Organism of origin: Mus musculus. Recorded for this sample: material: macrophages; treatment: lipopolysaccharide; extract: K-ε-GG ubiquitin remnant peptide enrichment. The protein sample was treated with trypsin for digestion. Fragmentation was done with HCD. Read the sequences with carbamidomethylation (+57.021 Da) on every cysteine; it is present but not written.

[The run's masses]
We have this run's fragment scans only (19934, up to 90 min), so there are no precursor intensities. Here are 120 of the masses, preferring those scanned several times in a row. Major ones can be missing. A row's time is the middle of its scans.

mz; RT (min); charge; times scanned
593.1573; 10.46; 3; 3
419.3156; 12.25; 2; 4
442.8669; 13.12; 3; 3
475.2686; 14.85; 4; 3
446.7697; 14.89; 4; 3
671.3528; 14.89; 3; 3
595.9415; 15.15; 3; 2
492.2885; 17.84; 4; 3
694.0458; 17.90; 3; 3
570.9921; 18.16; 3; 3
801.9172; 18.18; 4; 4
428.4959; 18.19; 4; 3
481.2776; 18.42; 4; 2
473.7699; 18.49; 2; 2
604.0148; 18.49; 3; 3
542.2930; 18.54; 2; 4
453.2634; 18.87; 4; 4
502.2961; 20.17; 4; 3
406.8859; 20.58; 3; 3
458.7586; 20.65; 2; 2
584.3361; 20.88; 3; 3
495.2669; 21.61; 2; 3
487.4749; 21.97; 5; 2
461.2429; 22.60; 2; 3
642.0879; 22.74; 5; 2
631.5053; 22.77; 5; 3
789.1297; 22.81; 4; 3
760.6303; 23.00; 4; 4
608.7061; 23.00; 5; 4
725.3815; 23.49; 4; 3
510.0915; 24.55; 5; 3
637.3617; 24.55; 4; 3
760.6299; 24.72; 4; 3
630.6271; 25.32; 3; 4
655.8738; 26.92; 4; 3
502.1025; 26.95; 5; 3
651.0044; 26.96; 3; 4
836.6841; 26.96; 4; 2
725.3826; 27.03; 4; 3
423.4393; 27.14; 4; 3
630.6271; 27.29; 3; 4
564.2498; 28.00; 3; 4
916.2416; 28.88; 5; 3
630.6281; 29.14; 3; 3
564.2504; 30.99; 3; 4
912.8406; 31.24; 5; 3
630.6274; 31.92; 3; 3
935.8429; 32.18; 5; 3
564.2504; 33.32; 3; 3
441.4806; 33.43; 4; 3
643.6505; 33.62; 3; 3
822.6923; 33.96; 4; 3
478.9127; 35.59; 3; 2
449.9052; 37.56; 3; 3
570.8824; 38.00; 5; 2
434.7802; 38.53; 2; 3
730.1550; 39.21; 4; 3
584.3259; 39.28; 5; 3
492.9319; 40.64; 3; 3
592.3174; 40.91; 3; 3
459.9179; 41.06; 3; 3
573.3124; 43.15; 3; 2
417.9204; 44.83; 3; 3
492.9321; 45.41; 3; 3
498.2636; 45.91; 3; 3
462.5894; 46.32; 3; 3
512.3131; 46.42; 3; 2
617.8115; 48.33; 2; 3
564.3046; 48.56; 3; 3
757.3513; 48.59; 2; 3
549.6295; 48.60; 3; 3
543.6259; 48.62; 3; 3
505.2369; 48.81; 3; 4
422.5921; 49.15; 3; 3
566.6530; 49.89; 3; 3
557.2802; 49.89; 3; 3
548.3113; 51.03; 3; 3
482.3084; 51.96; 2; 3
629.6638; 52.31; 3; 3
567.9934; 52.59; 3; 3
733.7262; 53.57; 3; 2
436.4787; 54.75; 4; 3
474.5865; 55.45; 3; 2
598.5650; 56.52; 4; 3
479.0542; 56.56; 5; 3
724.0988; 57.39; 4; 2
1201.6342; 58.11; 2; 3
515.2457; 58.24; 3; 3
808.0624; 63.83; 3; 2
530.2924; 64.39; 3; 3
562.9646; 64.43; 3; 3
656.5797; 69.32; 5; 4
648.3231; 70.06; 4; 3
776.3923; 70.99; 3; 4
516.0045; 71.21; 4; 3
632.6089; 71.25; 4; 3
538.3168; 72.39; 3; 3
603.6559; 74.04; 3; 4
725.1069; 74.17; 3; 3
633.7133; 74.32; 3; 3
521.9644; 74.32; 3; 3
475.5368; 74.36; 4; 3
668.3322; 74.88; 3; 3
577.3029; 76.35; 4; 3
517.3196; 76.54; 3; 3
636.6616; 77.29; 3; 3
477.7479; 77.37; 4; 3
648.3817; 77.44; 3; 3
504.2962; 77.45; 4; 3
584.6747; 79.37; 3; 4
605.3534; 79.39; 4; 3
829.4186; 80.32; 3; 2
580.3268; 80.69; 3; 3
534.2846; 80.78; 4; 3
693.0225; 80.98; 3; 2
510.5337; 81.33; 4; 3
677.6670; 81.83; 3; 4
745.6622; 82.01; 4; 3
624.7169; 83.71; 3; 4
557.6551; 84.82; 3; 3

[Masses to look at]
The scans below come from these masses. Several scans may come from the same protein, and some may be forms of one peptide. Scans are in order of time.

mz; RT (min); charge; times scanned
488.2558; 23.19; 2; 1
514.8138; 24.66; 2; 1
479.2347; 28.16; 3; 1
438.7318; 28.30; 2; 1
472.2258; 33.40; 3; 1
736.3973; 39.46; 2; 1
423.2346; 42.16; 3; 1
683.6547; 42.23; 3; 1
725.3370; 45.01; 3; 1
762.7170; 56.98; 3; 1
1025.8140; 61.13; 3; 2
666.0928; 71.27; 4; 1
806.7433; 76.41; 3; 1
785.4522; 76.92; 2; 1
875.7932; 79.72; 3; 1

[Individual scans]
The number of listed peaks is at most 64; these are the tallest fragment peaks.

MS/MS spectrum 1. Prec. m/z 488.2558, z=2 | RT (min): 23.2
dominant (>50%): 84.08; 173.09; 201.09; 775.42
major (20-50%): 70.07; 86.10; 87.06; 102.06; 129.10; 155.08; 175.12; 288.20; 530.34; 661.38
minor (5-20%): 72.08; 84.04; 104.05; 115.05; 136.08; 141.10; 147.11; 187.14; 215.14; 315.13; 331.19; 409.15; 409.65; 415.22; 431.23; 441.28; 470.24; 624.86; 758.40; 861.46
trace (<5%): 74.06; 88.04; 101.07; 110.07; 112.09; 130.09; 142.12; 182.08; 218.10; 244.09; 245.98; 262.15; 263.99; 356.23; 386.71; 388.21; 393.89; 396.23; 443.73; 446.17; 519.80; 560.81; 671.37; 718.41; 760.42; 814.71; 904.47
Best hit: AENMK(+114.04)LR (confidence 99%)
Peak assignments:
84.04	E-H2O immonium
86.10	L/I immonium
87.06	N immonium
102.06	E immonium
104.05	M immonium
112.09	R-NH3 immonium
173.09	a2
175.12	y1
201.09	b2
244.09	internal EN
288.20	y2
315.13	b3
331.19	y4^2+
356.23	internal K(+114.04)L
388.21	y5^2+
443.73	y6-H2O^2+
446.17	b4
530.34	y3
661.38	y4
758.40	y5-NH3
775.42	y5
904.47	y6

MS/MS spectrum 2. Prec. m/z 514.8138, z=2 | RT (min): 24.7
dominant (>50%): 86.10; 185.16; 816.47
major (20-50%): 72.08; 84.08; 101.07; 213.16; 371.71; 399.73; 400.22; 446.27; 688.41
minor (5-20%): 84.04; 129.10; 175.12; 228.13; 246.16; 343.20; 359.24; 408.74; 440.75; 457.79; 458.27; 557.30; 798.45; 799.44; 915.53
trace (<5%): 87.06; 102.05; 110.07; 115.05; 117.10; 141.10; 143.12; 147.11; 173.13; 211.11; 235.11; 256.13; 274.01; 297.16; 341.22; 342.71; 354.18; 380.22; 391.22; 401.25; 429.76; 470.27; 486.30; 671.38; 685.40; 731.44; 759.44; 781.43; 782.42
Best hit: LVQK(+114.04)SLAR (confidence 99%)
Peak assignments:
72.08	V immonium
84.04	Q-NH3 immonium
86.10	L/I immonium
101.07	Q immonium
175.12	y1
185.16	a2
213.16	b2
228.13	internal VQ
246.16	y2
341.22	b3
359.24	y3
399.73	y6-H2O^2+
400.22	y6-NH3^2+
408.74	y6^2+
446.27	y4
458.27	y7^2+
470.27	internal VQK(+114.04)
557.30	internal VQK(+114.04)S
671.38	y5-NH3
688.41	y5
798.45	y6-H2O
799.44	y6-NH3
816.47	y6
915.53	y7

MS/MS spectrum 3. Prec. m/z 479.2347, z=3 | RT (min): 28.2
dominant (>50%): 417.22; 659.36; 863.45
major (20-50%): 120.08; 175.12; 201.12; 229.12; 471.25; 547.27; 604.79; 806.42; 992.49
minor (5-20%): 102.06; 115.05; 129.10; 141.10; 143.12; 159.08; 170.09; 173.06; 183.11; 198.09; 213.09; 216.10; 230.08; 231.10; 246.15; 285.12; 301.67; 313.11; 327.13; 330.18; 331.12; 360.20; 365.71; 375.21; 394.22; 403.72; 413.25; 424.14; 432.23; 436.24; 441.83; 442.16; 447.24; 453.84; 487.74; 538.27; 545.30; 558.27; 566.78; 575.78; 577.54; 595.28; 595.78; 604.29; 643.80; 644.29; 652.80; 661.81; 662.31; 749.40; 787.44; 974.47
Best hit: IDGGTEGFK(+114.04)GNAR (confidence 99%)
Peak assignments:
102.06	E immonium
115.05	internal GG
120.08	F immonium
159.08	internal GT
173.06	internal DG
175.12	y1
198.09	internal GGT-H2O
201.12	a2
213.09	internal TE-H2O
216.10	internal GGT
229.12	b2
230.08	internal DGG
231.10	internal TE
246.15	y2
330.18	y5^2+
331.12	internal DGGT
360.20	y3
403.72	y6^2+
417.22	y4
432.23	y7^2+
447.24	internal GFK(+114.04)
487.74	y8-H2O^2+
538.27	y9-H2O^2+
547.27	y9^2+
566.78	y10-H2O^2+
575.78	y10^2+
595.28	y11-H2O^2+
595.78	y11-H2O^2+ isotope
604.29	y11^2+
652.80	y12-H2O^2+
659.36	y5
661.81	y12^2+
662.31	y12^2+ isotope
806.42	y6
863.45	y7
992.49	y8

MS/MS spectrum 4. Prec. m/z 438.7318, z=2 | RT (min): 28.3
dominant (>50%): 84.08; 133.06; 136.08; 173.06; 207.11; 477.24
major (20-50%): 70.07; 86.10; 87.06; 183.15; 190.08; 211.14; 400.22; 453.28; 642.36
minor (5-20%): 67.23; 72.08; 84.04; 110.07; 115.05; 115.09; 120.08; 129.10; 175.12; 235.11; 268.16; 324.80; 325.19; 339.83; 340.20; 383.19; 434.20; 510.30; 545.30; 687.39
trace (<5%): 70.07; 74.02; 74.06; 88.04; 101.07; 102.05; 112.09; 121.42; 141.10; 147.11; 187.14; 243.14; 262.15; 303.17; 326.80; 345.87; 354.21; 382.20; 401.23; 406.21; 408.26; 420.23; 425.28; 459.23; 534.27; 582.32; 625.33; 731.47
Best hit: unknown

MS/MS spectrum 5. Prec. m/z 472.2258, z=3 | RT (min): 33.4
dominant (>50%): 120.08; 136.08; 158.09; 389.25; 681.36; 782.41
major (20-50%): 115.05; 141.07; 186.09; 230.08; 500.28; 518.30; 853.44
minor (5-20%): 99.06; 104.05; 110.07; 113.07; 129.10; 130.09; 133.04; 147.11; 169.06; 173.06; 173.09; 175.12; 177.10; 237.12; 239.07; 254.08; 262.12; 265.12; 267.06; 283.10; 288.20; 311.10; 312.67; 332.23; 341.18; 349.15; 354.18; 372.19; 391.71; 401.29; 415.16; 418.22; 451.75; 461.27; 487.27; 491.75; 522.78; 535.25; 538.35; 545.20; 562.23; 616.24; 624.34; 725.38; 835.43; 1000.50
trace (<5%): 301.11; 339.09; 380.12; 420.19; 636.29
Best hit: NADGGFATYEK(+114.04)K (confidence 99%)
Peak assignments:
115.05	internal GG
120.08	F immonium
129.10	y1-H2O
130.09	y1-NH3
136.08	Y immonium
147.11	y1
158.09	a2
169.06	b2-NH3
173.06	internal DG
173.09	internal AT
186.09	b2
230.08	internal DGG
237.12	internal TY-CO
262.12	internal GGF
265.12	internal TY
283.10	b3-H2O
301.11	b3
341.18	y4^2+
372.19	y9^3+
389.25	y2
391.71	y5^2+
415.16	b5
418.22	y6-H2O^2+
491.75	y7-H2O^2+
500.28	y3-H2O
518.30	y3
545.20	b6-NH3
562.23	b6
616.24	b7-NH3
636.29	internal TYEK(+114.04)
681.36	y4
782.41	y5
835.43	y6-H2O
853.44	y6
1000.50	y7

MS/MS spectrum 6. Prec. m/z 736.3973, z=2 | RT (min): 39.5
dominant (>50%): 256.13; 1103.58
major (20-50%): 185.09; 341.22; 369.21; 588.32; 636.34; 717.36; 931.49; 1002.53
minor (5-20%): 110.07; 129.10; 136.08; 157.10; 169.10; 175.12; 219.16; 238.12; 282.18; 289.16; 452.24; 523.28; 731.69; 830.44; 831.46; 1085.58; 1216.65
Best hit: SPAITATLEGK(+114.04)NR (confidence 99%)
Peak assignments:
157.10	a2
169.10	internal PA
175.12	y1
185.09	b2
238.12	b3-H2O
256.13	b3
282.18	internal PAI
289.16	y2
341.22	a4
369.21	b4
452.24	b5-H2O
523.28	b6-H2O
588.32	y4
717.36	y5
830.44	y6
931.49	y7
1002.53	y8
1085.58	y9-H2O
1103.58	y9
1216.65	y10

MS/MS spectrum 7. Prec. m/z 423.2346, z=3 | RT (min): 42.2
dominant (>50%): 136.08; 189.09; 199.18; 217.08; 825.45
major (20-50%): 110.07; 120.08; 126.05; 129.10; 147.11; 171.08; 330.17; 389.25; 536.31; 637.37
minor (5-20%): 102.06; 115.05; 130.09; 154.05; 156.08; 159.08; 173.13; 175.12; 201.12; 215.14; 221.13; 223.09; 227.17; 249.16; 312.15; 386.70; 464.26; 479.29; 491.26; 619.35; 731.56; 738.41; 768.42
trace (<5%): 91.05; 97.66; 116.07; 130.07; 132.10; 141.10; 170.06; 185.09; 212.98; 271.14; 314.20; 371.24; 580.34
Best hit: SELISTTFK(+114.04)K (confidence 99%)
Peak assignments:
102.06	E immonium
120.08	F immonium
129.10	y1-H2O
130.09	y1-NH3
147.11	y1
173.13	internal IS-CO
189.09	a2
199.18	internal LI-CO
201.12	internal IS
217.08	b2
227.17	internal LI
312.15	b3-H2O
330.17	b3
371.24	y2-H2O
389.25	y2
491.26	internal TFK(+114.04)
536.31	y3
619.35	y4-H2O
637.37	y4
738.41	y5
825.45	y6

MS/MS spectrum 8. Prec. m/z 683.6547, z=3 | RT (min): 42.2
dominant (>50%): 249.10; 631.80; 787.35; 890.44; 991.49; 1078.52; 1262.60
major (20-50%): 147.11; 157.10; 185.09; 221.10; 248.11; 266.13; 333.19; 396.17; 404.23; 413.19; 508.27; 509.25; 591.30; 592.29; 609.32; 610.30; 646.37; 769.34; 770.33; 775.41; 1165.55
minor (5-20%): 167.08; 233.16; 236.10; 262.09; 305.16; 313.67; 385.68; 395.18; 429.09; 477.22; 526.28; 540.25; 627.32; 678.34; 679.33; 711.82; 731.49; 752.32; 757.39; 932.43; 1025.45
Best hit: no confident match

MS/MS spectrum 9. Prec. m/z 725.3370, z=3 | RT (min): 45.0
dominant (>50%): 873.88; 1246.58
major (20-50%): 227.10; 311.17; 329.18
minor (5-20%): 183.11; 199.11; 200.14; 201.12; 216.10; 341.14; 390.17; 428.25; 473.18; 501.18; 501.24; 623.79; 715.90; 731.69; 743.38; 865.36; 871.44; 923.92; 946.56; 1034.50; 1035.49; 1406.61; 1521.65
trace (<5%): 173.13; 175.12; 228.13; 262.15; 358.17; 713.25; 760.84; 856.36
Best hit: LSQVPENCPDYQK(+114.04)YYR (confidence 99%)
Peak assignments:
173.13	a2
175.12	y1
183.11	b2-H2O
199.11	internal PE-CO
200.14	internal QV-CO
201.12	b2
216.10	internal SQ
227.10	internal PE
228.13	internal QV
311.17	b3-H2O
329.18	b3
341.14	internal PEN
428.25	b4
501.18	internal PENC
501.24	y3
623.79	y8^2+
743.38	y4
760.84	y10^2+
865.36	y12-NH3^2+
871.44	y5
873.88	y12^2+
1034.50	y6
1246.58	y8
1406.61	y9

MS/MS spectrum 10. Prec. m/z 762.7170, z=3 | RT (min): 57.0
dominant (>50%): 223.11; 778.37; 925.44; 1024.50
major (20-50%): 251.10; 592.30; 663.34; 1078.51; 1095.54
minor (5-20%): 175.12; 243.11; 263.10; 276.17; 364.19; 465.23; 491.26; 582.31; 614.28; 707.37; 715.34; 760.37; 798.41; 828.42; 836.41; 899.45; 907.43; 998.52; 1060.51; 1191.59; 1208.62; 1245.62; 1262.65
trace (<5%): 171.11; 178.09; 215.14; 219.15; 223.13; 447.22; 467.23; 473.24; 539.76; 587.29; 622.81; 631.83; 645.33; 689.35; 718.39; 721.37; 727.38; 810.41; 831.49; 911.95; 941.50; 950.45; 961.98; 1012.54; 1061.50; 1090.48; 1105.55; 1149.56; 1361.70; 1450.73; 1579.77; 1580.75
Best hit: SYLTK(+114.04)EGGQIAVFDATNTTR (confidence 99%)
Peak assignments:
171.11	internal AV
175.12	y1
215.14	internal LT
223.11	a2
243.11	internal GGQ
251.10	b2
263.10	internal FD
276.17	y2
364.19	b3
447.22	b7^2+
465.23	b4
473.24	internal TK(+114.04)E
491.26	y4
539.76	b9^2+
592.30	y5
622.81	b11-H2O^2+
631.83	b11^2+
645.33	y6-H2O
663.34	y6
707.37	b5
778.37	y7
836.41	b6
907.43	y8-H2O
925.44	y8
950.45	b8
961.98	y17^2+
1024.50	y9
1060.51	b9-H2O
1061.50	b9-NH3
1078.51	b9
1095.54	y10
1191.59	b10
1208.62	y11
1245.62	b11-NH3
1262.65	b11
1361.70	b12
1450.73	y14
1579.77	y15

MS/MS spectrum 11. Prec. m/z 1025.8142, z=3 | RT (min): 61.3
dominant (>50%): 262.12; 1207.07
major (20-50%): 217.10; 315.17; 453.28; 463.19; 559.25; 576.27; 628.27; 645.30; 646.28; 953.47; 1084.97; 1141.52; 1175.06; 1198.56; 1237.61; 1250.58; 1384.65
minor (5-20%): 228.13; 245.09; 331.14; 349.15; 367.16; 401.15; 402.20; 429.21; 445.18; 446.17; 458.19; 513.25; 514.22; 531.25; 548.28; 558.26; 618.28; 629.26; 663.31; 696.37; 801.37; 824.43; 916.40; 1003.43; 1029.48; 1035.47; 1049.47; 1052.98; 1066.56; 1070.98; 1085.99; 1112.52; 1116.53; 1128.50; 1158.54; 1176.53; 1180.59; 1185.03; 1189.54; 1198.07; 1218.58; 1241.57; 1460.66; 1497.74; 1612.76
Best hit: unassigned

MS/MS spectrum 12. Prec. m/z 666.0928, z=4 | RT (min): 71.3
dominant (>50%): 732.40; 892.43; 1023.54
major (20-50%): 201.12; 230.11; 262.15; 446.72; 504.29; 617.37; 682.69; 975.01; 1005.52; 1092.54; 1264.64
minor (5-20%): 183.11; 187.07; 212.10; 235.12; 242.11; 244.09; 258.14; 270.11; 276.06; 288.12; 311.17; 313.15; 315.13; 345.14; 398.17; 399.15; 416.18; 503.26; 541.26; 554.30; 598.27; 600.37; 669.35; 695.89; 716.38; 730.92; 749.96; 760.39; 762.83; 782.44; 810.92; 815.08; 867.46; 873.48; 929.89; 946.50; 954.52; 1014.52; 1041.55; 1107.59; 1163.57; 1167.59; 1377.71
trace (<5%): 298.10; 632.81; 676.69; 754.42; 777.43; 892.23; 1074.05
Best hit: VTQDATPGSALDKITASLCDLK(+114.04)SR (confidence 99%)
Peak assignments:
183.11	b2-H2O
187.07	internal DA
201.12	b2
212.10	internal TQ-H2O
230.11	internal TQ
242.11	internal PGS
244.09	internal QD
262.15	y2
270.11	internal DAT-H2O
276.06	internal CD
288.12	internal DAT
311.17	b3-H2O
313.15	internal PGSA
315.13	internal QDA
345.14	internal TQD
416.18	internal TQDA
446.72	y6^2+
503.26	y7^2+
504.29	y3
541.26	internal PGSALD
598.27	b6-H2O
617.37	y4
632.81	y10^2+
682.69	y18^3+
716.38	y19^3+
732.40	y5
810.92	y13^2+
867.46	y14^2+
892.43	y6
946.50	y16^2+
975.01	y17^2+
1005.52	y7
1014.52	y18-H2O^2+
1023.54	y18^2+
1074.05	y19^2+
1092.54	y8
1163.57	y9
1264.64	y10
1377.71	y11

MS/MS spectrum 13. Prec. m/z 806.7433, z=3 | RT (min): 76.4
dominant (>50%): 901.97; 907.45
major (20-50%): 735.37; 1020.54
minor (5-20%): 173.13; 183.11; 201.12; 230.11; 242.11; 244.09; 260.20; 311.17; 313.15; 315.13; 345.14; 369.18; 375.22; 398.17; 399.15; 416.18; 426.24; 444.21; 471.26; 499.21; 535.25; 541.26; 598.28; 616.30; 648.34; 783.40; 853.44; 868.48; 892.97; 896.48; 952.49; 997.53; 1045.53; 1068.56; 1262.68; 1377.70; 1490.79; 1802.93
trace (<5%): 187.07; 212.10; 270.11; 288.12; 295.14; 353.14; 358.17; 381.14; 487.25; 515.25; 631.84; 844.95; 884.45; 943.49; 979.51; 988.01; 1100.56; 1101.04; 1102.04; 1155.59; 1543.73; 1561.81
Compared with scan 12, the neutral mass is about 243.13 Da lighter. Shared peaks include scan 12's b2. Moved by the same mass, divided by the ion's charge: scan 12's y17^2+ to 853.44 (y15^2+ here), y18^2+ to 901.97 (y16^2+ here), y19^2+ to 952.49 (y17^2+ here).
Best hit: VTQDATPGSALDK(+114.04)ITASLCDLK (confidence 99%)
Peak assignments:
173.13	a2
183.11	b2-H2O
187.07	internal DA
201.12	b2
212.10	internal TQ-H2O
230.11	internal TQ
242.11	internal PGS
244.09	internal QD
260.20	y2
270.11	internal DAT-H2O
288.12	internal DAT
311.17	b3-H2O
313.15	internal PGSA
315.13	internal QDA
345.14	internal TQD
358.17	internal DK(+114.04)
375.22	y3
416.18	internal TQDA
426.24	internal PGSAL
444.21	b4
471.26	internal LDK(+114.04)
487.25	a5
515.25	b5
535.25	y4
541.26	internal PGSALD
598.28	b6-H2O
616.30	b6
631.84	y10^2+
648.34	y5
735.37	y6
853.44	y15^2+
892.97	y16-H2O^2+
901.97	y16^2+
907.45	y8
943.49	y17-H2O^2+
952.49	y17^2+
988.01	y18^2+
1020.54	y9
1045.53	y19^2+
1100.56	y20-H2O^2+
1101.04	y20-NH3^2+
1262.68	y10
1377.70	y11
1490.79	y12
1561.81	y13
1802.93	y16

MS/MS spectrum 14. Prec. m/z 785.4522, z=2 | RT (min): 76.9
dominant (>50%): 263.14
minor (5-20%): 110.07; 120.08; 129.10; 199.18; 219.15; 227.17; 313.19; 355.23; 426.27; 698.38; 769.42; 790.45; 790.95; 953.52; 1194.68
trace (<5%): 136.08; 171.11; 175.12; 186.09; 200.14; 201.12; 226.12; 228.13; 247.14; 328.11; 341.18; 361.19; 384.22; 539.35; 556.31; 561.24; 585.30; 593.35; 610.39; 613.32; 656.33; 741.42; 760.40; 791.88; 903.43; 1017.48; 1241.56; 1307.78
Best hit: LLQAIAK(+114.04)DNIIPF (confidence 99%)
Peak assignments:
120.08	F immonium
199.18	a2
200.14	internal NI-CO
227.17	b2
228.13	internal NI
263.14	y2
313.19	internal LQA
355.23	b3
384.22	internal QAIA
426.27	b4
539.35	b5
610.39	b6
1194.68	b10
1307.78	b11

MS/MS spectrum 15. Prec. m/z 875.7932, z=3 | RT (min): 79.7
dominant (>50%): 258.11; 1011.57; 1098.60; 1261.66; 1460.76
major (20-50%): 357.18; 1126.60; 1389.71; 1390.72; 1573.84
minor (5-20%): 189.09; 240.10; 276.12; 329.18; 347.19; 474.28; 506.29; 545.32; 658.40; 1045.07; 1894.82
Best hit: TSSVYGSLASVLAQYSPQQLAGK(+114.04)R (confidence 90%)
Peak assignments:
189.09	b2
258.11	b3-H2O
276.12	b3
329.18	internal GSLA
357.18	b4-H2O
474.28	y3
506.29	y8^2+
545.32	y4
658.40	y5
1011.57	y8
1098.60	y9
1261.66	y10
1389.71	y11
1390.72	y11 isotope
1460.76	y12
1573.84	y13

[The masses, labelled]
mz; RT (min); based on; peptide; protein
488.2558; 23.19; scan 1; AENMK(+114.04)LR; Hmgcs1
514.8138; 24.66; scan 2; LVQK(+114.04)SLAR; Hmgcs1
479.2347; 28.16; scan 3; IDGGTEGFK(+114.04)GNAR; Uba3
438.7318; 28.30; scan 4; unknown; -
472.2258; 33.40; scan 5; NADGGFATYEK(+114.04)K; Lss
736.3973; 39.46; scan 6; SPAITATLEGK(+114.04)NR; Uba3
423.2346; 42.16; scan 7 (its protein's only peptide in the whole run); SELISTTFK(+114.04)K; Rnd1 (rests on one peptide)
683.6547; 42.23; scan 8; unknown; -
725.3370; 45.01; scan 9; LSQVPENCPDYQK(+114.04)YYR; Lss
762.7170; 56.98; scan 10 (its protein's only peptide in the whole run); SYLTK(+114.04)EGGQIAVFDATNTTR; Pfkfb3 (rests on one peptide)
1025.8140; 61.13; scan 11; unknown; -
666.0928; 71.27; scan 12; VTQDATPGSALDKITASLCDLK(+114.04)SR; Hmgcs1
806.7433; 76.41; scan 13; VTQDATPGSALDK(+114.04)ITASLCDLK; Hmgcs1
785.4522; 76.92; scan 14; LLQAIAK(+114.04)DNIIPF; Slc12a6 (or a close relative)
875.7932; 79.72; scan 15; TSSVYGSLASVLAQYSPQQLAGK(+114.04)R; Hmgcs1

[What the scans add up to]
- Scans 1, 2, 12, 13 and 15: 5 peptides of Hydroxymethylglutaryl-CoA synthase, cytoplasmic (Hmgcs1, Q8JZK9). These scans cover residues 270-277, 346-369, 388-411 and 424-430 of its 520 residues.
- Scans 3 and 6: 2 peptides of NEDD8-activating enzyme E1 catalytic subunit (Uba3, Q8C878). These scans cover residues 199-211 and 399-411 of its 462 residues.
- Scans 5 and 9: 2 peptides of Lanosterol synthase (Lss, Q8BLN5). These scans cover residues 421-436 and 496-507 of its 733 residues.